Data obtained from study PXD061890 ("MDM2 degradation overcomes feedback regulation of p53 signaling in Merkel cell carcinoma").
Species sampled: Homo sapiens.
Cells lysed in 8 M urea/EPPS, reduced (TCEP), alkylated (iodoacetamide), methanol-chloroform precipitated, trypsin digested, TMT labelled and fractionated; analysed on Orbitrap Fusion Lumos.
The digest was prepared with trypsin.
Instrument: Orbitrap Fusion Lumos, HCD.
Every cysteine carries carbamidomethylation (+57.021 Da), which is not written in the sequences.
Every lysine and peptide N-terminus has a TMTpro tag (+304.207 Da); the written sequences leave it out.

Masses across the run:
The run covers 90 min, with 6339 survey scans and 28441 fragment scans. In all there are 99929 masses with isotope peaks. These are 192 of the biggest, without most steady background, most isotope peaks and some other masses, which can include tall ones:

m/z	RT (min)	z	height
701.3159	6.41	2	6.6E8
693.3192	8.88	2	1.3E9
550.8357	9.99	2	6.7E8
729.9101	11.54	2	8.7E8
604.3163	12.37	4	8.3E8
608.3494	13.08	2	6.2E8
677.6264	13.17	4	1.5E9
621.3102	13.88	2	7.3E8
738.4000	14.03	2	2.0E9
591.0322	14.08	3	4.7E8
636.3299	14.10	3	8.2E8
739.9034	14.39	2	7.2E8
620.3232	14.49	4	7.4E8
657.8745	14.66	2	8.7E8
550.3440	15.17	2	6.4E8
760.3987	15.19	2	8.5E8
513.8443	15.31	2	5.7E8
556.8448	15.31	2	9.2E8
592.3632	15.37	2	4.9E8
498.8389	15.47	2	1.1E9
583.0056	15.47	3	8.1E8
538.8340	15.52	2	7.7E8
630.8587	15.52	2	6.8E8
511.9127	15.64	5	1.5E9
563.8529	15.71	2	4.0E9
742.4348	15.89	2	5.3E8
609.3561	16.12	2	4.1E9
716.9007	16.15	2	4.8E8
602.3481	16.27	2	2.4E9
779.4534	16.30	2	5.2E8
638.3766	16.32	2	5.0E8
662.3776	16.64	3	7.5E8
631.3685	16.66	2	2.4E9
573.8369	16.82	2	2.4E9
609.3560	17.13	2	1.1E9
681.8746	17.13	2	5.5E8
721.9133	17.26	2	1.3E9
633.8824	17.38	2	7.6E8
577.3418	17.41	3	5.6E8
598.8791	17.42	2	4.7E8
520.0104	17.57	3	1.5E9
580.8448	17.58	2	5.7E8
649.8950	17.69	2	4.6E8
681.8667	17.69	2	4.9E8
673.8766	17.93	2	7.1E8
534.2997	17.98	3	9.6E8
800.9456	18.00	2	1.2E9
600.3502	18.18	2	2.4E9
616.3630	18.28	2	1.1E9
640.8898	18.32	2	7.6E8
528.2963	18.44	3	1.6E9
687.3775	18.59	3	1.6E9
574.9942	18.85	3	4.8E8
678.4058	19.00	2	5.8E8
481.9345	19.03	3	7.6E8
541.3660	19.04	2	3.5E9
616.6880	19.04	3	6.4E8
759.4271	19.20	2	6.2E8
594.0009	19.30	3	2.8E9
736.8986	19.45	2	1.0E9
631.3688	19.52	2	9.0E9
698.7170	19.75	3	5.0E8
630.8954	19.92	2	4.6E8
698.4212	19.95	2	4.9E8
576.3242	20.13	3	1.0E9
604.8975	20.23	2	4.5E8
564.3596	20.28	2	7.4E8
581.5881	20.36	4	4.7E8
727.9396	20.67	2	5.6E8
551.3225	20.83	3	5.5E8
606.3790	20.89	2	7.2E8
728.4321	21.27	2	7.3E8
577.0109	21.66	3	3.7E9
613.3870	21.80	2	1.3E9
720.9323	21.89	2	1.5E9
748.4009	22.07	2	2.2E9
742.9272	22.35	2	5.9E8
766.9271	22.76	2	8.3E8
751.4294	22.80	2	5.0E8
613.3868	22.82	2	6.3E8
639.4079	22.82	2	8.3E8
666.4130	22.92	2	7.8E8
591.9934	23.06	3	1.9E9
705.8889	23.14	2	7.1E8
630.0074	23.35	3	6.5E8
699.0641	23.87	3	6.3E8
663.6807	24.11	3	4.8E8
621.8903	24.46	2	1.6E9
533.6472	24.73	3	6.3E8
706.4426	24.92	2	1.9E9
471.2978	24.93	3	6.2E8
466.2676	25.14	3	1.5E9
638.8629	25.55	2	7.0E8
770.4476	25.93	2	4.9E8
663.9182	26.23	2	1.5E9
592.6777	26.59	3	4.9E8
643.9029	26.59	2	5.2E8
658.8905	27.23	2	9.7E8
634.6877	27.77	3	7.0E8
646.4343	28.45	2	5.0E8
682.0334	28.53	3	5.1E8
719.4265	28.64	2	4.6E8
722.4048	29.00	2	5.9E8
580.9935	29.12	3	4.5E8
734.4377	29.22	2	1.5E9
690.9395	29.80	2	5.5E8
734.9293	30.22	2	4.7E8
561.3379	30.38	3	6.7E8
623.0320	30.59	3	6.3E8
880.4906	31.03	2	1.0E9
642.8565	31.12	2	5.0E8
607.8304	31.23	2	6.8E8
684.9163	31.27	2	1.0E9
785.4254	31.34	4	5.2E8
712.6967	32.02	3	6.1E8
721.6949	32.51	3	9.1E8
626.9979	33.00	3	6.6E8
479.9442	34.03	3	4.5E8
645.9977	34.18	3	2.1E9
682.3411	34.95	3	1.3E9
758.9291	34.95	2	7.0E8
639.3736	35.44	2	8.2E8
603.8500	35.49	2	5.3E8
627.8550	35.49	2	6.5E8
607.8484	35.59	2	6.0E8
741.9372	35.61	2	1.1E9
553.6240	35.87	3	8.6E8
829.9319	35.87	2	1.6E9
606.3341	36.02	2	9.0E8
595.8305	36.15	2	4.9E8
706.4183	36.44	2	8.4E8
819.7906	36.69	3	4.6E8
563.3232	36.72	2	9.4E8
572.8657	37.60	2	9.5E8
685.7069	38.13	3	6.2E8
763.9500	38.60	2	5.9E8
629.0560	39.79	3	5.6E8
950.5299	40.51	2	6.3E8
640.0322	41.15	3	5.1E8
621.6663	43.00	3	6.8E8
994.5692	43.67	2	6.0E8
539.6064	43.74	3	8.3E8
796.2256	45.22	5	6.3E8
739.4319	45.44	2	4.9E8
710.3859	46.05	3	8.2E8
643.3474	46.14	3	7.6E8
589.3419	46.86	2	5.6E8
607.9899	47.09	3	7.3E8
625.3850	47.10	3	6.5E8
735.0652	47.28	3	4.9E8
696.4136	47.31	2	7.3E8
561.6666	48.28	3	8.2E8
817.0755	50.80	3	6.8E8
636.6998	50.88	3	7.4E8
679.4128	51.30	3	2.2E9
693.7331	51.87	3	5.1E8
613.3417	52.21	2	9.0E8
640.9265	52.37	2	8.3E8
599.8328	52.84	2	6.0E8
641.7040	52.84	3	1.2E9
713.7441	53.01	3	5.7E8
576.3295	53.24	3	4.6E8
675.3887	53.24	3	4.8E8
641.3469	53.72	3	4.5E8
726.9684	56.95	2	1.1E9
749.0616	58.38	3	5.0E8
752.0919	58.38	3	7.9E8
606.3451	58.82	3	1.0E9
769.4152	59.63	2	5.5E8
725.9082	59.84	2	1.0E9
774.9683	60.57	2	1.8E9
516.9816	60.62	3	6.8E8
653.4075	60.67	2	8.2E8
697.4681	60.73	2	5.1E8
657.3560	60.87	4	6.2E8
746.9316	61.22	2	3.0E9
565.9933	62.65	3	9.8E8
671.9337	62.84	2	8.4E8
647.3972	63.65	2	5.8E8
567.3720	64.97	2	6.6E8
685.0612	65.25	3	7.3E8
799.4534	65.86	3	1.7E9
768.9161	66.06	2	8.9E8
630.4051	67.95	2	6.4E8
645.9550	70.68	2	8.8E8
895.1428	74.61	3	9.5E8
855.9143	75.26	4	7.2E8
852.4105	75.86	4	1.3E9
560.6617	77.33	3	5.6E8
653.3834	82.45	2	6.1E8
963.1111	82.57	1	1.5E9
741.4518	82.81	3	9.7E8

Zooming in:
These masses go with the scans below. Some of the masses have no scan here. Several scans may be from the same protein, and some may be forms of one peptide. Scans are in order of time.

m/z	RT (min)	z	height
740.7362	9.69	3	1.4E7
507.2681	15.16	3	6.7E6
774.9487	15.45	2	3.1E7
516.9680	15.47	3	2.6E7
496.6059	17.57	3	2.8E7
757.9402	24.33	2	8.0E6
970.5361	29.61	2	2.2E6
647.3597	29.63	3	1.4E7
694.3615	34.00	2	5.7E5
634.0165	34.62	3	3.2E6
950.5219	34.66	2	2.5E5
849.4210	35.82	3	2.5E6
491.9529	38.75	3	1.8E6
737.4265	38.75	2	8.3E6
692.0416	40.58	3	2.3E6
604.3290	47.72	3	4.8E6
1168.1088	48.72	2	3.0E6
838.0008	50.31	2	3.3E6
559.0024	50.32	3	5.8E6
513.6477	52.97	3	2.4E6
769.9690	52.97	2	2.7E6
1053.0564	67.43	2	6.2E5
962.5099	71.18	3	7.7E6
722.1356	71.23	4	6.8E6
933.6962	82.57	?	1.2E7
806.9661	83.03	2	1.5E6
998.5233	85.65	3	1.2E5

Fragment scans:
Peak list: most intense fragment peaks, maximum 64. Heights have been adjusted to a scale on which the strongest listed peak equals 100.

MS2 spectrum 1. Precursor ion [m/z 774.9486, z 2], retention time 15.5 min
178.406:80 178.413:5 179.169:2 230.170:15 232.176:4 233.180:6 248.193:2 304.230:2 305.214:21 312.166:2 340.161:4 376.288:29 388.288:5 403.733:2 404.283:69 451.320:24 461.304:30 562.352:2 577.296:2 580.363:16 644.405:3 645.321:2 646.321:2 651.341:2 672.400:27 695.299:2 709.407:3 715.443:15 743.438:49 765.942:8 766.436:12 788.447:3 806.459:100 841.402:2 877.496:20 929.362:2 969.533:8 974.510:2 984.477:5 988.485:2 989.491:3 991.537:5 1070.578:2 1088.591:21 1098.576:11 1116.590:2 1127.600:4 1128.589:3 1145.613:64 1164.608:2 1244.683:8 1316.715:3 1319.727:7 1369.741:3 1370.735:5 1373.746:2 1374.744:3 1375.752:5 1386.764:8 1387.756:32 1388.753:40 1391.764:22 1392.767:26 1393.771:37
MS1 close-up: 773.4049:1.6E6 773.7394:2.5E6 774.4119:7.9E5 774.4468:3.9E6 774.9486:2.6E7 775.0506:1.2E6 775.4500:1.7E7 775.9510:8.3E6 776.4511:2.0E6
Peptide: VGPNAPEEK (prob. 0.99)
Marked peaks:
178.406 80 unassigned
178.413 5 unassigned
179.169 2 unassigned
230.170 15 unassigned
232.176 4 unassigned
233.180 6 unassigned
248.193 2 unassigned
304.230 2 unassigned
305.214 21 cleaved tag
312.166 2 unassigned
340.161 4 int(GPNA)
376.288 29 a(1)
388.288 5 unassigned
403.733 2 y(4) 2+
404.283 69 b(1)
451.320 24 y(1)
461.304 30 b(2)
562.352 2 y(2)-H2O
577.296 2 unassigned
580.363 16 y(2)
644.405 3 a(4)
645.321 2 unassigned
646.321 2 unassigned
651.341 2 unassigned
672.400 27 b(4)
695.299 2 unassigned
709.407 3 y(3)
715.443 15 a(5)
743.438 49 b(5)
765.942 8 p-H2O 2+
766.436 12 p-NH3 2+
788.447 3 y(4)-H2O
806.459 100 y(4)
841.402 2 unassigned
877.496 20 y(5)
929.362 2 unassigned
969.533 8 b(7)
974.510 2 y(6)-NH3
984.477 5 unassigned
988.485 2 unassigned
989.491 3 unassigned
991.537 5 y(6)
1070.578 2 y(7)-H2O
1088.591 21 y(7)
1098.576 11 b(8)
1116.590 2 unassigned
1127.600 4 y(8)-H2O
1128.589 3 y(8)-NH3
1145.613 64 y(8)
1164.608 2 unassigned
1244.683 8 unassigned
1316.715 3 unassigned
1319.727 7 unassigned
1369.741 3 unassigned
1370.735 5 unassigned
1373.746 2 unassigned
1374.744 3 unassigned
1375.752 5 unassigned
1386.764 8 unassigned
1387.756 32 unassigned
1388.753 40 unassigned
1391.764 22 unassigned
1392.767 26 unassigned
1393.771 37 unassigned

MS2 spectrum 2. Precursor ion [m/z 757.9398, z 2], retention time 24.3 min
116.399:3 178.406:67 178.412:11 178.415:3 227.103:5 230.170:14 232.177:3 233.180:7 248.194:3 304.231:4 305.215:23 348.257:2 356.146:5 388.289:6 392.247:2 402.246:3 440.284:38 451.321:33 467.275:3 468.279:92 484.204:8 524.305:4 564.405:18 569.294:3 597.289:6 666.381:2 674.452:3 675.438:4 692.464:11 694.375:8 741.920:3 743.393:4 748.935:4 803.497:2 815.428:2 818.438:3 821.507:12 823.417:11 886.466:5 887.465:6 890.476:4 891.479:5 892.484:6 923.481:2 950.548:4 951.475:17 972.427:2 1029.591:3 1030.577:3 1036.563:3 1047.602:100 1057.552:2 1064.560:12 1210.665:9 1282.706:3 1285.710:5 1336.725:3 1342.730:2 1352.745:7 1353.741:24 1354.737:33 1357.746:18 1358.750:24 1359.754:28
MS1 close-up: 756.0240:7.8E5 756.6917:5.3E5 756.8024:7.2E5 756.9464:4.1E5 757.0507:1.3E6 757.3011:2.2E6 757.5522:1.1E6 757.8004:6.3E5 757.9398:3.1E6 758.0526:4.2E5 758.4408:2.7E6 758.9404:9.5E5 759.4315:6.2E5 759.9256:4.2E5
Peptide: YPEEQLK (prob. 0.99)
Marked peaks:
116.399 3 unassigned
178.406 67 unassigned
178.412 11 unassigned
178.415 3 unassigned
227.103 5 int(PE)
230.170 14 unassigned
232.177 3 unassigned
233.180 7 unassigned
248.194 3 unassigned
304.231 4 unassigned
305.215 23 cleaved tag
348.257 2 unassigned
356.146 5 int(PEE)
388.289 6 unassigned
392.247 2 unassigned
402.246 3 unassigned
440.284 38 a(1)
451.321 33 y(1)
467.275 3 unassigned
468.279 92 b(1)
484.204 8 int(PEEQ)
524.305 4 y(6) 2+
564.405 18 y(2)
569.294 3 unassigned
597.289 6 int(PEEQL)
666.381 2 a(3)
674.452 3 y(3)-H2O
675.438 4 y(3)-NH3
692.464 11 y(3)
694.375 8 b(3)
741.920 3 unassigned
743.393 4 unassigned
748.935 4 p-H2O 2+
803.497 2 y(4)-H2O
815.428 2 unassigned
818.438 3 unassigned
821.507 12 y(4)
823.417 11 b(4)
886.466 5 unassigned
887.465 6 unassigned
890.476 4 unassigned
891.479 5 unassigned
892.484 6 unassigned
923.481 2 a(5)
950.548 4 y(5)
951.475 17 b(5)
972.427 2 unassigned
1029.591 3 y(6)-H2O
1030.577 3 y(6)-NH3
1036.563 3 a(6)
1047.602 100 y(6)
1057.552 2 unassigned
1064.560 12 b(6)
1210.665 9 unassigned
1282.706 3 unassigned
1285.710 5 unassigned
1336.725 3 unassigned
1342.730 2 unassigned
1352.745 7 unassigned
1353.741 24 unassigned
1354.737 33 unassigned
1357.746 18 unassigned
1358.750 24 unassigned
1359.754 28 unassigned

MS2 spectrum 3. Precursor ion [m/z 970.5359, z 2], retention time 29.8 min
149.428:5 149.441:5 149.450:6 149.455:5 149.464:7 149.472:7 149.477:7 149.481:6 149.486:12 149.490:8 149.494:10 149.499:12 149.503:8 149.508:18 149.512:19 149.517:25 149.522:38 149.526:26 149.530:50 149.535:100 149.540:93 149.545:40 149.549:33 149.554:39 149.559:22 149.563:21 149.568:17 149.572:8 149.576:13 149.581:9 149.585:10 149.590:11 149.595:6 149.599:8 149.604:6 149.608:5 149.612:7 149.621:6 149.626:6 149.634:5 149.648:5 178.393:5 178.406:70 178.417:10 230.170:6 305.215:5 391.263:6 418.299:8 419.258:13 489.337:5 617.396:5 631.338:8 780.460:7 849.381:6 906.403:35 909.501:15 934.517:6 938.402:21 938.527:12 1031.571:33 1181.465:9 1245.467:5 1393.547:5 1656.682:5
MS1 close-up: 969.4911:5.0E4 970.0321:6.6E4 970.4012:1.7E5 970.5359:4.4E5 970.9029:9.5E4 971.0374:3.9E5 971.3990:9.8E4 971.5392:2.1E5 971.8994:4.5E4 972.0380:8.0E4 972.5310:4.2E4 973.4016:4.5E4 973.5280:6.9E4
Peptide: LAQYEPPQEEK (prob. 0.90)
Marked peaks:
149.428 5 unassigned
149.441 5 unassigned
149.450 6 unassigned
149.455 5 unassigned
149.464 7 unassigned
149.472 7 unassigned
149.477 7 unassigned
149.481 6 unassigned
149.486 12 unassigned
149.490 8 unassigned
149.494 10 unassigned
149.499 12 unassigned
149.503 8 unassigned
149.508 18 unassigned
149.512 19 unassigned
149.517 25 unassigned
149.522 38 unassigned
149.526 26 unassigned
149.530 50 unassigned
149.535 100 unassigned
149.540 93 unassigned
149.545 40 unassigned
149.549 33 unassigned
149.554 39 unassigned
149.559 22 unassigned
149.563 21 unassigned
149.568 17 unassigned
149.572 8 unassigned
149.576 13 unassigned
149.581 9 unassigned
149.585 10 unassigned
149.590 11 unassigned
149.595 6 unassigned
149.599 8 unassigned
149.604 6 unassigned
149.608 5 unassigned
149.612 7 unassigned
149.621 6 unassigned
149.626 6 unassigned
149.634 5 unassigned
149.648 5 unassigned
178.393 5 unassigned
178.406 70 unassigned
178.417 10 unassigned
230.170 6 unassigned
305.215 5 cleaved tag
391.263 6 unassigned
418.299 8 b(1)
419.258 13 unassigned
489.337 5 b(2)
617.396 5 b(3)
631.338 8 unassigned
780.460 7 b(4)
849.381 6 unassigned
906.403 35 unassigned
909.501 15 b(5)
934.517 6 y(5)
938.402 21 unassigned
938.527 12 unassigned
1031.571 33 y(6)
1181.465 9 unassigned
1245.467 5 unassigned
1393.547 5 unassigned
1656.682 5 unassigned

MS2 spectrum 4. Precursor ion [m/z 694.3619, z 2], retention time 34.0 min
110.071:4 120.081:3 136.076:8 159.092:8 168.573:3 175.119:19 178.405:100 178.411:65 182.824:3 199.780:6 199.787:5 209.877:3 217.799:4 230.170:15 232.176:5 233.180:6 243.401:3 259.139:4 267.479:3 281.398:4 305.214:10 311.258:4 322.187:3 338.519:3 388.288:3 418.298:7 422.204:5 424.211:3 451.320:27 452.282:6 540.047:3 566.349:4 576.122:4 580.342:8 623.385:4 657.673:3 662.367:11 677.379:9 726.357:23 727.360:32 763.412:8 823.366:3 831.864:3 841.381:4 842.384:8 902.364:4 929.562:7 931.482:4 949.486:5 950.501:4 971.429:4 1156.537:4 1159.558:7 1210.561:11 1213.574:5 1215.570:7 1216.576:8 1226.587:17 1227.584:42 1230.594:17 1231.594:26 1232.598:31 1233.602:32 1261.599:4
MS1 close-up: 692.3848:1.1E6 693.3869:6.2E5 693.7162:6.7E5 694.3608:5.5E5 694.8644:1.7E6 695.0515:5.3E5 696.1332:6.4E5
Peptide: LEDTWYTR (prob. 0.99)
Marked peaks:
110.071 4 unassigned
120.081 3 unassigned
136.076 8 immonium Y
159.092 8 immonium W
168.573 3 unassigned
175.119 19 y(1)
178.405 100 unassigned
178.411 65 unassigned
182.824 3 unassigned
199.780 6 unassigned
199.787 5 unassigned
209.877 3 unassigned
217.799 4 unassigned
230.170 15 unassigned
232.176 5 unassigned
233.180 6 unassigned
243.401 3 unassigned
259.139 4 y(2)-NH3
267.479 3 unassigned
281.398 4 unassigned
305.214 10 cleaved tag
311.258 4 unassigned
322.187 3 unassigned
338.519 3 unassigned
388.288 3 unassigned
418.298 7 b(1)
422.204 5 y(3)-NH3
424.211 3 unassigned
451.320 27 unassigned
452.282 6 unassigned
540.047 3 unassigned
566.349 4 unassigned
576.122 4 unassigned
580.342 8 unassigned
623.385 4 unassigned
657.673 3 unassigned
662.367 11 b(3)
677.379 9 unassigned
726.357 23 y(5)
727.360 32 unassigned
763.412 8 b(4)
823.366 3 y(6)-H2O
831.864 3 unassigned
841.381 4 y(6)
842.384 8 unassigned
902.364 4 unassigned
929.562 7 unassigned
931.482 4 b(5)-H2O
949.486 5 b(5)
950.501 4 unassigned
971.429 4 unassigned
1156.537 4 unassigned
1159.558 7 unassigned
1210.561 11 unassigned
1213.574 5 unassigned
1215.570 7 unassigned
1216.576 8 unassigned
1226.587 17 unassigned
1227.584 42 unassigned
1230.594 17 unassigned
1231.594 26 unassigned
1232.598 31 unassigned
1233.602 32 unassigned
1261.599 4 unassigned

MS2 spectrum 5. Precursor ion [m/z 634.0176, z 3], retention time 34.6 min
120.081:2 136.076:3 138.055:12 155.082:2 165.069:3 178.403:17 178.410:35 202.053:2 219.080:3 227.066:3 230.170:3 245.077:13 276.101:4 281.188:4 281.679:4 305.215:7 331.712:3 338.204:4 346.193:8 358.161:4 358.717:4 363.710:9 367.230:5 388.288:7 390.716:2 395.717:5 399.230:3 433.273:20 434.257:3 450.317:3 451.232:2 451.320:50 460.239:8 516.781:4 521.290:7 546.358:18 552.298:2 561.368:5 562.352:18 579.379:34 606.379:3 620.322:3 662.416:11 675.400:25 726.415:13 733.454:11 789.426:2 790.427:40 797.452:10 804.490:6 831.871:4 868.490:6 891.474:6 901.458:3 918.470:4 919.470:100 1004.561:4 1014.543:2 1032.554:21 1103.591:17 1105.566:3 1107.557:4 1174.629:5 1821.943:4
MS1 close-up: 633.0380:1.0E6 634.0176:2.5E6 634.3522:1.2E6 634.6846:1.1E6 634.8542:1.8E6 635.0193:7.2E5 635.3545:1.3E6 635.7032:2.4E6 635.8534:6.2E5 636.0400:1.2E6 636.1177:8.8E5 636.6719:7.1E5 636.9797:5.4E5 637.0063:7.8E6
Peptide: QLEDELAAM(ox)QK (prob. 0.99)
Marked peaks:
120.081 2 unassigned
136.076 3 unassigned
138.055 12 unassigned
155.082 2 unassigned
165.069 3 unassigned
178.403 17 unassigned
178.410 35 unassigned
202.053 2 unassigned
219.080 3 int(AM(ox))
227.066 3 int(ED-H2O)
230.170 3 unassigned
245.077 13 int(ED)
276.101 4 int(M(ox)Q)
281.188 4 unassigned
281.679 4 y(2)-NH3 2+
305.215 7 cleaved tag
331.712 3 y(3)-CH4SO 2+
338.204 4 unassigned
346.193 8 unassigned
358.161 4 int(LED)
358.717 4 unassigned
363.710 9 y(3) 2+
367.230 5 y(4)-CH4SO 2+
388.288 7 unassigned
390.716 2 y(4)-NH3 2+
395.717 5 unassigned
399.230 3 y(4) 2+
433.273 20 b(1)
434.257 3 unassigned
450.317 3 unassigned
451.232 2 unassigned
451.320 50 y(1)
460.239 8 unassigned
516.781 4 unassigned
521.290 7 unassigned
546.358 18 b(2)
552.298 2 unassigned
561.368 5 y(2)-H2O
562.352 18 y(2)-NH3
579.379 34 y(2)
606.379 3 unassigned
620.322 3 unassigned
662.416 11 y(3)-CH4SO
675.400 25 b(3)
726.415 13 y(3)
733.454 11 y(4)-CH4SO
789.426 2 unassigned
790.427 40 b(4)
797.452 10 y(4)
804.490 6 y(5)-CH4SO
831.871 4 unassigned
868.490 6 y(5)
891.474 6 a(5)
901.458 3 b(5)-H2O
918.470 4 unassigned
919.470 100 b(5)
1004.561 4 a(6)
1014.543 2 b(6)-H2O
1032.554 21 b(6)
1103.591 17 b(7)
1105.566 3 unassigned
1107.557 4 unassigned
1174.629 5 b(8)
1821.943 4 unassigned

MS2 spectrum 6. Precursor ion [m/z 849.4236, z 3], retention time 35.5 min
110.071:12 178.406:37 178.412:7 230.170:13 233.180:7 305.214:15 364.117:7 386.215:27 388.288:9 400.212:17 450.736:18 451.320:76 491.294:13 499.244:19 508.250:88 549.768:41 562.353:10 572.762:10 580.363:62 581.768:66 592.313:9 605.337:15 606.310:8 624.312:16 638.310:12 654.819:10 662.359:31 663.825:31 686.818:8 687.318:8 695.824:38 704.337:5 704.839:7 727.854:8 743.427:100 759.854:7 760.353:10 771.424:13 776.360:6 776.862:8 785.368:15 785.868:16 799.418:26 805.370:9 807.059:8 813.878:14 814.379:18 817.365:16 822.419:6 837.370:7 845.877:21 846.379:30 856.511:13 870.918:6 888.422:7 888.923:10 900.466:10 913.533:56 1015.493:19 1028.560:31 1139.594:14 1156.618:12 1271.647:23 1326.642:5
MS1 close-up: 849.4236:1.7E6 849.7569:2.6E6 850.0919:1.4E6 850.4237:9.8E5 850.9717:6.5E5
Peptide: WNGHTDM(ox)IDQDGLYEK (prob. 0.99)
Marked peaks:
110.071 12 immonium H
178.406 37 unassigned
178.412 7 unassigned
230.170 13 unassigned
233.180 7 unassigned
305.214 15 cleaved tag
364.117 7 int(TDM(ox))
386.215 27 unassigned
388.288 9 unassigned
400.212 17 b(4) 2+
450.736 18 b(5) 2+
451.320 76 y(1)
491.294 13 b(1)
499.244 19 b(6)-H2O 2+
508.250 88 b(6) 2+
549.768 41 unassigned
562.353 10 y(2)-H2O
572.762 10 b(7)-H2O 2+
580.363 62 y(2)
581.768 66 b(7) 2+
592.313 9 unassigned
605.337 15 b(2)
606.310 8 unassigned
624.312 16 unassigned
638.310 12 b(8) 2+
654.819 10 unassigned
662.359 31 b(3)
663.825 31 unassigned
686.818 8 b(9)-H2O 2+
687.318 8 b(9)-H2O 2+ 13C
695.824 38 b(9) 2+
704.337 5 unassigned
704.839 7 unassigned
727.854 8 unassigned
743.427 100 y(3)
759.854 7 b(10) 2+
760.353 10 b(10) 2+ 13C
771.424 13 a(4)
776.360 6 unassigned
776.862 8 unassigned
785.368 15 unassigned
785.868 16 unassigned
799.418 26 b(4)
805.370 9 unassigned
807.059 8 unassigned
813.878 14 unassigned
814.379 18 unassigned
817.365 16 b(11) 2+
822.419 6 unassigned
837.370 7 b(12)-NH3 2+
845.877 21 b(12) 2+
846.379 30 b(12) 2+ 13C
856.511 13 y(4)
870.918 6 unassigned
888.422 7 unassigned
888.923 10 unassigned
900.466 10 b(5)
913.533 56 y(5)
1015.493 19 b(6)
1028.560 31 y(6)
1139.594 14 y(7)-NH3
1156.618 12 y(7)
1271.647 23 y(8)
1326.642 5 b(9)-CH4SO

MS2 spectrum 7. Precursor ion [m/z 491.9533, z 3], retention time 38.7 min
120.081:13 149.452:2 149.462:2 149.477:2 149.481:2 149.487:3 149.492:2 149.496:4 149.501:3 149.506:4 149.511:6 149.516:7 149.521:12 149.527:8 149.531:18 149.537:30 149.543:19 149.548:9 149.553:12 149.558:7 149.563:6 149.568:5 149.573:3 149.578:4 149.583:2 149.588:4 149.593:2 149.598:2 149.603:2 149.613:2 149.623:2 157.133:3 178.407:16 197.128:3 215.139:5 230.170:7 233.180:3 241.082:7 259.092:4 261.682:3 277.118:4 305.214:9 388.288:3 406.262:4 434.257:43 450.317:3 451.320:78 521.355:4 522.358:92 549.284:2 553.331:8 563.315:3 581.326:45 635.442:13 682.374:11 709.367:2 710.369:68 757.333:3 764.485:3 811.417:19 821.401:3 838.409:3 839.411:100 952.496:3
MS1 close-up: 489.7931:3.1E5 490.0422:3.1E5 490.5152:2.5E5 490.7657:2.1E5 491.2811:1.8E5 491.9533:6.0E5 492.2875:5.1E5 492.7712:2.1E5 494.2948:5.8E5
Peptide: EFEELAK (prob. 0.99)
Marked peaks:
120.081 13 immonium F
149.452 2 unassigned
149.462 2 unassigned
149.477 2 unassigned
149.481 2 unassigned
149.487 3 unassigned
149.492 2 unassigned
149.496 4 unassigned
149.501 3 unassigned
149.506 4 unassigned
149.511 6 unassigned
149.516 7 unassigned
149.521 12 unassigned
149.527 8 unassigned
149.531 18 unassigned
149.537 30 unassigned
149.543 19 unassigned
149.548 9 unassigned
149.553 12 unassigned
149.558 7 unassigned
149.563 6 unassigned
149.568 5 unassigned
149.573 3 unassigned
149.578 4 unassigned
149.583 2 unassigned
149.588 4 unassigned
149.593 2 unassigned
149.598 2 unassigned
149.603 2 unassigned
149.613 2 unassigned
149.623 2 unassigned
157.133 3 unassigned
178.407 16 unassigned
197.128 3 unassigned
215.139 5 unassigned
230.170 7 unassigned
233.180 3 unassigned
241.082 7 int(EE-H2O)
259.092 4 int(EE)
261.682 3 y(2) 2+
277.118 4 int(FE)
305.214 9 cleaved tag
388.288 3 unassigned
406.262 4 a(1)
434.257 43 b(1)
450.317 3 unassigned
451.320 78 y(1)
521.355 4 unassigned
522.358 92 y(2)
549.284 2 unassigned
553.331 8 a(2)
563.315 3 b(2)-H2O
581.326 45 b(2)
635.442 13 y(3)
682.374 11 a(3)
709.367 2 unassigned
710.369 68 b(3)
757.333 3 unassigned
764.485 3 y(4)
811.417 19 a(4)
821.401 3 b(4)-H2O
838.409 3 unassigned
839.411 100 b(4)
952.496 3 b(5)

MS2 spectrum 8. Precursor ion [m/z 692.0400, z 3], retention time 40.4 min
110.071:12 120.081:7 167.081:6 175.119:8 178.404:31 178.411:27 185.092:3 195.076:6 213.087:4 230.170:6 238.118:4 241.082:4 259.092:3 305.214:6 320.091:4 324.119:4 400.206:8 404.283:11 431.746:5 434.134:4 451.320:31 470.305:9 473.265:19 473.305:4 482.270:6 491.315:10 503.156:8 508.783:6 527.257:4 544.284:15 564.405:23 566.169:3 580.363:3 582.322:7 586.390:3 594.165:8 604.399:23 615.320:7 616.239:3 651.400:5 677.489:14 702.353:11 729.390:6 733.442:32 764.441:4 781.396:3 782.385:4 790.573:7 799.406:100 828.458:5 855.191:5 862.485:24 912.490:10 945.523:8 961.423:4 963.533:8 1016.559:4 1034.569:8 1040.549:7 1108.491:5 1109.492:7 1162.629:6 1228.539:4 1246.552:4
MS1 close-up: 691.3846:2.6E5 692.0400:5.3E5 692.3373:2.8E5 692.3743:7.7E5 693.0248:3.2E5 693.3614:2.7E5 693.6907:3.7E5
Peptide: VSLEETAQLPSAPQGSR (prob. 0.99)
Marked peaks:
110.071 12 unassigned
120.081 7 unassigned
167.081 6 int(PS-H2O)
175.119 8 y(1)
178.404 31 unassigned
178.411 27 unassigned
185.092 3 int(PS)
195.076 6 unassigned
213.087 4 unassigned
230.170 6 unassigned
238.118 4 unassigned
241.082 4 int(EE-H2O)
259.092 3 int(EE)
305.214 6 cleaved tag
320.091 4 unassigned
324.119 4 unassigned
400.206 8 y(8) 2+
404.283 11 b(1)
431.746 5 unassigned
434.134 4 unassigned
451.320 31 unassigned
470.305 9 unassigned
473.265 19 unassigned
473.305 4 b(2)-H2O
482.270 6 unassigned
491.315 10 b(2)
503.156 8 unassigned
508.783 6 unassigned
527.257 4 y(5)-NH3
544.284 15 y(5)
564.405 23 unassigned
566.169 3 unassigned
580.363 3 unassigned
582.322 7 unassigned
586.390 3 b(3)-H2O
594.165 8 unassigned
604.399 23 b(3)
615.320 7 y(6)
616.239 3 unassigned
651.400 5 unassigned
677.489 14 unassigned
702.353 11 y(7)
729.390 6 unassigned
733.442 32 b(4)
764.441 4 unassigned
781.396 3 y(8)-H2O
782.385 4 y(8)-NH3
790.573 7 unassigned
799.406 100 y(8)
828.458 5 unassigned
855.191 5 unassigned
862.485 24 b(5)
912.490 10 y(9)
945.523 8 b(6)-H2O
961.423 4 unassigned
963.533 8 b(6)
1016.559 4 b(7)-H2O
1034.569 8 b(7)
1040.549 7 y(10)
1108.491 5 unassigned
1109.492 7 unassigned
1162.629 6 b(8)
1228.539 4 unassigned
1246.552 4 unassigned

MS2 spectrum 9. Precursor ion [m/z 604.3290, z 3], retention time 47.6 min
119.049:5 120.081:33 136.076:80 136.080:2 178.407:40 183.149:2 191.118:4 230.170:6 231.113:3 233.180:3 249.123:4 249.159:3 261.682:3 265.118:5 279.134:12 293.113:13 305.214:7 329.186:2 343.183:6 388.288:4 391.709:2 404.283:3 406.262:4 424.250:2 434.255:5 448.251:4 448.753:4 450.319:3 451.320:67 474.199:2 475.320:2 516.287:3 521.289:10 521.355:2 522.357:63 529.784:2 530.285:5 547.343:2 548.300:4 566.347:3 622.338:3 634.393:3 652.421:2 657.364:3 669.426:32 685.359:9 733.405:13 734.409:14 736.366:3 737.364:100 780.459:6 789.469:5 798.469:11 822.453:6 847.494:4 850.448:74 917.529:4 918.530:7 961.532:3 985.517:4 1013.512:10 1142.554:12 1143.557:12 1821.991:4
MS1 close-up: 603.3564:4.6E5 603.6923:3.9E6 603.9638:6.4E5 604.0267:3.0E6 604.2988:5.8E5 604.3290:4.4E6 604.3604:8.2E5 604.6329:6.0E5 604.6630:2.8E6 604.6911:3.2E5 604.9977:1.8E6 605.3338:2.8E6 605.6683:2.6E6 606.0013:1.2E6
Peptide: TDTDLYEFAK (prob. 0.99)
Marked peaks:
119.049 5 unassigned
120.081 33 immonium F
136.076 80 immonium Y
136.080 2 unassigned
178.407 40 unassigned
183.149 2 unassigned
191.118 4 unassigned
230.170 6 unassigned
231.113 3 unassigned
233.180 3 unassigned
249.123 4 unassigned
249.159 3 unassigned
261.682 3 y(2) 2+
265.118 5 int(YE-CO)
279.134 12 unassigned
293.113 13 int(YE)
305.214 7 cleaved tag
329.186 2 unassigned
343.183 6 unassigned
388.288 4 unassigned
391.709 2 unassigned
404.283 3 unassigned
406.262 4 b(1)
424.250 2 unassigned
434.255 5 unassigned
448.251 4 unassigned
448.753 4 unassigned
450.319 3 unassigned
451.320 67 y(1)
474.199 2 unassigned
475.320 2 unassigned
516.287 3 unassigned
521.289 10 b(2)
521.355 2 unassigned
522.357 63 y(2)
529.784 2 unassigned
530.285 5 unassigned
547.343 2 unassigned
548.300 4 unassigned
566.347 3 unassigned
622.338 3 b(3)
634.393 3 unassigned
652.421 2 unassigned
657.364 3 unassigned
669.426 32 y(3)
685.359 9 unassigned
733.405 13 unassigned
734.409 14 unassigned
736.366 3 unassigned
737.364 100 b(4)
780.459 6 y(4)-H2O
789.469 5 unassigned
798.469 11 y(4)
822.453 6 a(5)
847.494 4 unassigned
850.448 74 b(5)
917.529 4 unassigned
918.530 7 unassigned
961.532 3 y(5)
985.517 4 a(6)
1013.512 10 b(6)
1142.554 12 b(7)
1143.557 12 b(7) 13C
1821.991 4 unassigned

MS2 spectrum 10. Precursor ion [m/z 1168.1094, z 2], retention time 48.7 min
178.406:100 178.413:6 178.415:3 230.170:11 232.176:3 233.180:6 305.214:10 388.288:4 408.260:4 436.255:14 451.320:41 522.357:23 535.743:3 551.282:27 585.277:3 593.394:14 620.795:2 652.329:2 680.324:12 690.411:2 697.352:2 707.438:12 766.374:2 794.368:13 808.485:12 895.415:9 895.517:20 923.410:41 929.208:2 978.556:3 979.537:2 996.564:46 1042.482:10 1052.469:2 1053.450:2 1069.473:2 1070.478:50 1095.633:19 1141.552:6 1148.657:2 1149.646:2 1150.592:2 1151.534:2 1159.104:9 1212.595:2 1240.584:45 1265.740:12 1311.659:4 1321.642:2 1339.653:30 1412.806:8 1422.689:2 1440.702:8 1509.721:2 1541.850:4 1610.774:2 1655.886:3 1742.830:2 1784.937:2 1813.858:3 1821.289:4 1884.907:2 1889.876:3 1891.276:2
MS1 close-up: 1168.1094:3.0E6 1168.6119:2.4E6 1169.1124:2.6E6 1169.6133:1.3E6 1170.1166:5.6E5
Peptide: MDENEFVAVTSTNAAK (prob. 0.99)
Marked peaks:
178.406 100 unassigned
178.413 6 unassigned
178.415 3 unassigned
230.170 11 unassigned
232.176 3 unassigned
233.180 6 unassigned
305.214 10 cleaved tag
388.288 4 unassigned
408.260 4 a(1)
436.255 14 b(1)
451.320 41 y(1)
522.357 23 y(2)
535.743 3 unassigned
551.282 27 b(2)
585.277 3 unassigned
593.394 14 y(3)
620.795 2 unassigned
652.329 2 a(3)
680.324 12 b(3)
690.411 2 y(4)-NH3
697.352 2 unassigned
707.438 12 y(4)
766.374 2 a(4)
794.368 13 b(4)
808.485 12 y(5)
895.415 9 a(5)
895.517 20 y(6)
923.410 41 b(5)
929.208 2 unassigned
978.556 3 y(7)-H2O
979.537 2 y(7)-NH3
996.564 46 y(7)
1042.482 10 a(6)
1052.469 2 b(6)-H2O
1053.450 2 b(6)-NH3
1069.473 2 unassigned
1070.478 50 b(6)
1095.633 19 y(8)
1141.552 6 unassigned
1148.657 2 y(9)-H2O
1149.646 2 y(9)-NH3
1150.592 2 unassigned
1151.534 2 b(7)-H2O
1159.104 9 p-H2O 2+
1212.595 2 a(8)
1240.584 45 b(8)
1265.740 12 y(10)
1311.659 4 a(9)
1321.642 2 b(9)-H2O
1339.653 30 b(9)
1412.806 8 y(11)
1422.689 2 b(10)-H2O
1440.702 8 b(10)
1509.721 2 b(11)-H2O
1541.850 4 y(12)
1610.774 2 b(12)-H2O
1655.886 3 y(13)
1742.830 2 b(13)
1784.937 2 y(14)
1813.858 3 b(14)
1821.289 4 unassigned
1884.907 2 b(15)
1889.876 3 unassigned
1891.276 2 unassigned

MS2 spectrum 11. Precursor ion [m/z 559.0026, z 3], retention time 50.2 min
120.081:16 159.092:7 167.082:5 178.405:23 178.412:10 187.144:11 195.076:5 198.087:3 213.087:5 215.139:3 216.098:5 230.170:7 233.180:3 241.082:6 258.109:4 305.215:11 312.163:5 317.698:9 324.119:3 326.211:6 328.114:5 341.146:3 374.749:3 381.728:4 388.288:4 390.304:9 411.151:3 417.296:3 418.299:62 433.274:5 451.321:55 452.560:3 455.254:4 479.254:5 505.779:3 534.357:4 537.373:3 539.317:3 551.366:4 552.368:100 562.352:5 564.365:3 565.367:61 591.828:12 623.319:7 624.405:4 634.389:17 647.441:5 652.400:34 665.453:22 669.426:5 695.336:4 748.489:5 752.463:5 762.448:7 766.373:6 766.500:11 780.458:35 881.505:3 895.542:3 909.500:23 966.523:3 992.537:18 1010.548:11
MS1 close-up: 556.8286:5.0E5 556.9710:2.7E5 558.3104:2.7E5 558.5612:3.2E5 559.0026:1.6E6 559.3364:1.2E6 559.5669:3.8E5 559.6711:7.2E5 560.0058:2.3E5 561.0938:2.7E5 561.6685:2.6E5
Peptide: IFSQETLTK (prob. 0.99)
Marked peaks:
120.081 16 immonium F
159.092 7 unassigned
167.082 5 unassigned
178.405 23 unassigned
178.412 10 unassigned
187.144 11 int(TL-CO)
195.076 5 unassigned
198.087 3 int(SQ-H2O)
213.087 5 unassigned
215.139 3 int(TL)
216.098 5 int(SQ)
230.170 7 unassigned
233.180 3 unassigned
241.082 6 unassigned
258.109 4 int(QE)
305.215 11 cleaved tag
312.163 5 unassigned
317.698 9 unassigned
324.119 3 unassigned
326.211 6 unassigned
328.114 5 unassigned
341.146 3 unassigned
374.749 3 y(4)-H2O 2+
381.728 4 unassigned
388.288 4 unassigned
390.304 9 a(1)
411.151 3 unassigned
417.296 3 unassigned
418.299 62 b(1)
433.274 5 unassigned
451.321 55 y(1)
452.560 3 unassigned
455.254 4 unassigned
479.254 5 unassigned
505.779 3 unassigned
534.357 4 y(2)-H2O
537.373 3 a(2)
539.317 3 unassigned
551.366 4 unassigned
552.368 100 y(2)
562.352 5 unassigned
564.365 3 unassigned
565.367 61 b(2)
591.828 12 unassigned
623.319 7 unassigned
624.405 4 a(3)
634.389 17 b(3)-H2O
647.441 5 y(3)-H2O
652.400 34 b(3)
665.453 22 y(3)
669.426 5 unassigned
695.336 4 unassigned
748.489 5 y(4)-H2O
752.463 5 a(4)
762.448 7 b(4)-H2O
766.373 6 unassigned
766.500 11 y(4)
780.458 35 b(4)
881.505 3 a(5)
895.542 3 y(5)
909.500 23 b(5)
966.523 3 unassigned
992.537 18 b(6)-H2O
1010.548 11 b(6)

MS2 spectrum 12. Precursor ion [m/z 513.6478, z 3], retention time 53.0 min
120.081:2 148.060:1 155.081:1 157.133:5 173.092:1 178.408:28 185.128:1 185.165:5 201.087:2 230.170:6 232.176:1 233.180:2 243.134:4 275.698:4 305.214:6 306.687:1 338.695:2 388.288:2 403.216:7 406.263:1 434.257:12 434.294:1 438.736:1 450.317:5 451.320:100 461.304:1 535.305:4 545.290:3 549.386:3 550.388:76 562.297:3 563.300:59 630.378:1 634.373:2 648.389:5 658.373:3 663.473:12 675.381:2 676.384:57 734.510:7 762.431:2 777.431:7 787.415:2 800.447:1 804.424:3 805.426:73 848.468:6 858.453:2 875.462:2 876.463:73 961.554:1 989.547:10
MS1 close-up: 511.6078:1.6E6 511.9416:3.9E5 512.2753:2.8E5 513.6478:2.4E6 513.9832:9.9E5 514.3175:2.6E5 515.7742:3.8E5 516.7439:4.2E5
Peptide: EELEALVK (prob. 0.99)
Marked peaks:
120.081 2 unassigned
148.060 1 unassigned
155.081 1 unassigned
157.133 5 int(AL-CO)
173.092 1 int(EA-CO)
178.408 28 unassigned
185.128 1 int(AL)
185.165 5 unassigned
201.087 2 int(EA)
230.170 6 unassigned
232.176 1 unassigned
233.180 2 unassigned
243.134 4 int(EL)
275.698 4 y(2) 2+
305.214 6 cleaved tag
306.687 1 unassigned
338.695 2 unassigned
388.288 2 unassigned
403.216 7 unassigned
406.263 1 a(1)
434.257 12 b(1)
434.294 1 y(1)-NH3
438.736 1 unassigned
450.317 5 unassigned
451.320 100 y(1)
461.304 1 unassigned
535.305 4 a(2)
545.290 3 b(2)-H2O
549.386 3 unassigned
550.388 76 y(2)
562.297 3 unassigned
563.300 59 b(2)
630.378 1 unassigned
634.373 2 unassigned
648.389 5 a(3)
658.373 3 b(3)-H2O
663.473 12 y(3)
675.381 2 unassigned
676.384 57 b(3)
734.510 7 y(4)
762.431 2 unassigned
777.431 7 a(4)
787.415 2 b(4)-H2O
800.447 1 unassigned
804.424 3 unassigned
805.426 73 b(4)
848.468 6 a(5)
858.453 2 b(5)-H2O
875.462 2 unassigned
876.463 73 b(5)
961.554 1 a(6)
989.547 10 b(6)

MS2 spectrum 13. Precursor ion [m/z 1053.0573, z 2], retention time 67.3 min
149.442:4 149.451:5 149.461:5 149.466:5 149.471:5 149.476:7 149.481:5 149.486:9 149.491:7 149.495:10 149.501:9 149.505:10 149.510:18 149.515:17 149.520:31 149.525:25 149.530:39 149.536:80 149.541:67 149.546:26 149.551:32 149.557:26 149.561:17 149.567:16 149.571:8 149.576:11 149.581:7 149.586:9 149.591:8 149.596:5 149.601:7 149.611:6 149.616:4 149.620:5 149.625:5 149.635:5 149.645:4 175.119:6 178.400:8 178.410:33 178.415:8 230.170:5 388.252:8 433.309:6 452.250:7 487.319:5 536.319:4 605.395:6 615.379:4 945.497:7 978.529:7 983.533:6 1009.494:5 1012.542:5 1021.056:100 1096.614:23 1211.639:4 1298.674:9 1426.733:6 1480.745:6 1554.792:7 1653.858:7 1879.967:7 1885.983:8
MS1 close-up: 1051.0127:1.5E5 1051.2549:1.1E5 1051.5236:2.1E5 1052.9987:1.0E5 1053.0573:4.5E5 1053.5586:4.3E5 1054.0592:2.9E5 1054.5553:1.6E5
Peptide: M(ox)VQQSDLGQYVTFLR (prob. 0.90)
Marked peaks:
149.442 4 unassigned
149.451 5 unassigned
149.461 5 unassigned
149.466 5 unassigned
149.471 5 unassigned
149.476 7 unassigned
149.481 5 unassigned
149.486 9 unassigned
149.491 7 unassigned
149.495 10 unassigned
149.501 9 unassigned
149.505 10 unassigned
149.510 18 unassigned
149.515 17 unassigned
149.520 31 unassigned
149.525 25 unassigned
149.530 39 unassigned
149.536 80 unassigned
149.541 67 unassigned
149.546 26 unassigned
149.551 32 unassigned
149.557 26 unassigned
149.561 17 unassigned
149.567 16 unassigned
149.571 8 unassigned
149.576 11 unassigned
149.581 7 unassigned
149.586 9 unassigned
149.591 8 unassigned
149.596 5 unassigned
149.601 7 unassigned
149.611 6 unassigned
149.616 4 unassigned
149.620 5 unassigned
149.625 5 unassigned
149.635 5 unassigned
149.645 4 unassigned
175.119 6 y(1)
178.400 8 unassigned
178.410 33 unassigned
178.415 8 unassigned
230.170 5 unassigned
388.252 8 unassigned
433.309 6 unassigned
452.250 7 b(1)
487.319 5 b(2)-CH4SO
536.319 4 y(4)
605.395 6 unassigned
615.379 4 b(3)-CH4SO
945.497 7 b(6)-CH4SO
978.529 7 unassigned
983.533 6 y(8)
1009.494 5 b(6)
1012.542 5 unassigned
1021.056 100 p-CH4SO 2+
1096.614 23 y(9)
1211.639 4 y(10)
1298.674 9 y(11)
1426.733 6 y(12)
1480.745 6 unassigned
1554.792 7 y(13)
1653.858 7 y(14)
1879.967 7 unassigned
1885.983 8 unassigned

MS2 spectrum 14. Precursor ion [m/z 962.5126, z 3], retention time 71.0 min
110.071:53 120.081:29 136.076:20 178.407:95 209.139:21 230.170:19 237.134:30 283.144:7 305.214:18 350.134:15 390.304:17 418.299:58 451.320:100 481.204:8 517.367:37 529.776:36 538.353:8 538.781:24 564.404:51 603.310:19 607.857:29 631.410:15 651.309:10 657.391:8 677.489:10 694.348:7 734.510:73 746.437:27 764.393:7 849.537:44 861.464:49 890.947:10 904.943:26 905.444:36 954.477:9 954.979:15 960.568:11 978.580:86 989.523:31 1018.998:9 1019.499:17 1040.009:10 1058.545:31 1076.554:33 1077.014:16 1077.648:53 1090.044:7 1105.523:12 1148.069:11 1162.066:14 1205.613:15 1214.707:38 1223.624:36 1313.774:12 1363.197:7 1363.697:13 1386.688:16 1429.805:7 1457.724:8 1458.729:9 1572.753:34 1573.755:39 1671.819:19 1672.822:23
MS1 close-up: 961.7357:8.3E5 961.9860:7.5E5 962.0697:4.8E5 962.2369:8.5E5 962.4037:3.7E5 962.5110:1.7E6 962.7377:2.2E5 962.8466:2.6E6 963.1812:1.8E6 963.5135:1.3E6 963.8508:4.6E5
Peptide: IVNDDQSFYADVHVEDGLIK (prob. 0.99)
Marked peaks:
110.071 53 immonium H
120.081 29 immonium F
136.076 20 immonium Y
178.407 95 unassigned
209.139 21 int(VH-CO)
230.170 19 unassigned
237.134 30 int(VH)
283.144 7 unassigned
305.214 18 cleaved tag
350.134 15 int(YAD)
390.304 17 a(1)
418.299 58 b(1)
451.320 100 y(1)
481.204 8 int(HVED)
517.367 37 b(2)
529.776 36 unassigned
538.353 8 unassigned
538.781 24 unassigned
564.404 51 y(2)
603.310 19 unassigned
607.857 29 y(8) 2+
631.410 15 b(3)
651.309 10 unassigned
657.391 8 y(9) 2+
677.489 10 y(3)
694.348 7 unassigned
734.510 73 y(4)
746.437 27 b(4)
764.393 7 unassigned
849.537 44 y(5)
861.464 49 b(5)
890.947 10 unassigned
904.943 26 b(13) 2+
905.444 36 b(13) 2+ 13C
954.477 9 b(14) 2+
954.979 15 b(14) 2+ 13C
960.568 11 y(6)-H2O
978.580 86 y(6)
989.523 31 b(6)
1018.998 9 b(15) 2+
1019.499 17 b(15) 2+ 13C
1040.009 10 unassigned
1058.545 31 b(7)-H2O
1076.554 33 b(7)
1077.014 16 unassigned
1077.648 53 y(7)
1090.044 7 unassigned
1105.523 12 unassigned
1148.069 11 unassigned
1162.066 14 unassigned
1205.613 15 b(8)-H2O
1214.707 38 y(8)
1223.624 36 b(8)
1313.774 12 y(9)
1363.197 7 unassigned
1363.697 13 unassigned
1386.688 16 b(9)
1429.805 7 unassigned
1457.724 8 b(10)
1458.729 9 b(10) 13C
1572.753 34 b(11)
1573.755 39 b(11) 13C
1671.819 19 b(12)
1672.822 23 b(12) 13C

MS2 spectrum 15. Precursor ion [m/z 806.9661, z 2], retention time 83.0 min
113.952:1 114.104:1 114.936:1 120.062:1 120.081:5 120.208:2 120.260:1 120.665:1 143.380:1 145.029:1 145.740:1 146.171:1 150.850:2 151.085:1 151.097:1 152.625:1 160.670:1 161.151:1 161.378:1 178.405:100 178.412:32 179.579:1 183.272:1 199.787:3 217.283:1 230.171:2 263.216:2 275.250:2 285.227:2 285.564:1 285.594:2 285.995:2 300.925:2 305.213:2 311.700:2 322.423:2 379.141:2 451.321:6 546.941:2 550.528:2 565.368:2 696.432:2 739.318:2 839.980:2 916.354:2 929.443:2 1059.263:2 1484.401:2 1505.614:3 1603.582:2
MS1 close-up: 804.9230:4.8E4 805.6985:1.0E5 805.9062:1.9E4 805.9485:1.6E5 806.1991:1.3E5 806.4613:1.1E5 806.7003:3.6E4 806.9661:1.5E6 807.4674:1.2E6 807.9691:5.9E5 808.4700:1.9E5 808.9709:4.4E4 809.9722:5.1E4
Peptide: no confident match

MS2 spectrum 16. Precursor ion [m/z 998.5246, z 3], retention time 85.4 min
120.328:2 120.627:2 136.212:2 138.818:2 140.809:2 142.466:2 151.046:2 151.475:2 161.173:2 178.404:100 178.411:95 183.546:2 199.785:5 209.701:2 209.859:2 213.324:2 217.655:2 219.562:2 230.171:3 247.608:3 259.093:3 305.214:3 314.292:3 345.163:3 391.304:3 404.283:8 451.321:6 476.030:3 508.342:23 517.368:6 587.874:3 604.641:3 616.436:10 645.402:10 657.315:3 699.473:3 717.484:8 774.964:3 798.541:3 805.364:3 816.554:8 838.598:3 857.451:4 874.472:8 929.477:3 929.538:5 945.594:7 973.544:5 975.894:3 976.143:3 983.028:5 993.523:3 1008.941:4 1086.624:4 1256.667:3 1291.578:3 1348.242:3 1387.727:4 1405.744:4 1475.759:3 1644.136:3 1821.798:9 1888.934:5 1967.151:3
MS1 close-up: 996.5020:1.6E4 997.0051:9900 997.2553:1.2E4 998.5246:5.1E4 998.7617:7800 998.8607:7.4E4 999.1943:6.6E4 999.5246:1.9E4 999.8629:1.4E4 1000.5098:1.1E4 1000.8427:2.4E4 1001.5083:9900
Peptide: VLVTVEEDDTIMEELVDNHGK (prob. 0.99)
Marked peaks:
120.328 2 unassigned
120.627 2 unassigned
136.212 2 unassigned
138.818 2 unassigned
140.809 2 unassigned
142.466 2 unassigned
151.046 2 unassigned
151.475 2 unassigned
161.173 2 unassigned
178.404 100 unassigned
178.411 95 unassigned
183.546 2 unassigned
199.785 5 unassigned
209.701 2 unassigned
209.859 2 unassigned
213.324 2 unassigned
217.655 2 unassigned
219.562 2 unassigned
230.171 3 unassigned
247.608 3 unassigned
259.093 3 unassigned
305.214 3 cleaved tag
314.292 3 unassigned
345.163 3 unassigned
391.304 3 unassigned
404.283 8 b(1)
451.321 6 y(1)
476.030 3 unassigned
508.342 23 y(2)
517.368 6 b(2)
587.874 3 unassigned
604.641 3 unassigned
616.436 10 b(3)
645.402 10 y(3)
657.315 3 unassigned
699.473 3 b(4)-H2O
717.484 8 b(4)
774.964 3 unassigned
798.541 3 b(5)-H2O
805.364 3 unassigned
816.554 8 b(5)
838.598 3 unassigned
857.451 4 y(5)-NH3
874.472 8 y(5)
929.477 3 unassigned
929.538 5 unassigned
945.594 7 b(6)
973.544 5 y(6)
975.894 3 unassigned
976.143 3 unassigned
983.028 5 unassigned
993.523 3 unassigned
1008.941 4 unassigned
1086.624 4 y(7)
1256.667 3 unassigned
1291.578 3 unassigned
1348.242 3 unassigned
1387.727 4 b(10)-H2O
1405.744 4 b(10)
1475.759 3 y(10)
1644.136 3 unassigned
1821.798 9 unassigned
1888.934 5 unassigned
1967.151 3 unassigned

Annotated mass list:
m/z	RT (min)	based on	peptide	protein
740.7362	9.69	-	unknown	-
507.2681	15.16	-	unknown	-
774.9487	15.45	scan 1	VGPNAPEEK	FMR1
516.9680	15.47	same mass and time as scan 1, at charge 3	VGPNAPEEK	FMR1
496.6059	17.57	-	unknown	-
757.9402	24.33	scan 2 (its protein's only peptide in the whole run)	YPEEQLK	ZHX3 (rests on one peptide)
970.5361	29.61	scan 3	LAQYEPPQEEK	MYCBP
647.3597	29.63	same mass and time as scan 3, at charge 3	LAQYEPPQEEK	MYCBP
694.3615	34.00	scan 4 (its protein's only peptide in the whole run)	LEDTWYTR	ANO10 (rests on one peptide)
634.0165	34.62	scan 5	QLEDELAAM(ox)QK	TPM3
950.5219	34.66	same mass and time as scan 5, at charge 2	QLEDELAAM(ox)QK	TPM3
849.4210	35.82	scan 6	WNGHTDM(ox)IDQDGLYEK	PCYOX1
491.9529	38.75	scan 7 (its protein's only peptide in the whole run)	EFEELAK	GPRASP2 (rests on one peptide)
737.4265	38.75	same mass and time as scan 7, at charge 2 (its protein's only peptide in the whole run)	EFEELAK	GPRASP2 (rests on one peptide)
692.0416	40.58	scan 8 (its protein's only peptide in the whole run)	VSLEETAQLPSAPQGSR	PYM1 (rests on one peptide)
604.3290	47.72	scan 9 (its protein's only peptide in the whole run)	TDTDLYEFAK	PPWD1 (rests on one peptide)
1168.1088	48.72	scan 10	MDENEFVAVTSTNAAK	DPYSL4
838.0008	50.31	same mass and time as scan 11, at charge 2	IFSQETLTK	PCYOX1
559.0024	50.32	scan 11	IFSQETLTK	PCYOX1
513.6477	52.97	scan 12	EELEALVK	DPYSL4
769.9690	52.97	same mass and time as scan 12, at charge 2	EELEALVK	DPYSL4
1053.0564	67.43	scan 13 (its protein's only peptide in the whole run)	M(ox)VQQSDLGQYVTFLR	ALG2 (rests on one peptide)
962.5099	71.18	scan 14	IVNDDQSFYADVHVEDGLIK	DPYSL4
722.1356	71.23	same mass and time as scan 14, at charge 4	IVNDDQSFYADVHVEDGLIK	DPYSL4
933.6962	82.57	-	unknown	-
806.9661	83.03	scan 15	unknown	-
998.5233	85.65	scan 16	VLVTVEEDDTIMEELVDNHGK	NANS

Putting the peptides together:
- Scans 6 and 11: 2 peptides of Prenylcysteine oxidase 1 (PCYOX1, Q9UHG3). These scans cover residues 407-415 and 485-500 of its 505 residues.
- Scans 10, 12 and 14: 3 peptides of Dihydropyrimidinase-related protein 4 (DPYSL4, O14531). These scans cover residues 24-43, 150-157 and 375-390 of its 572 residues.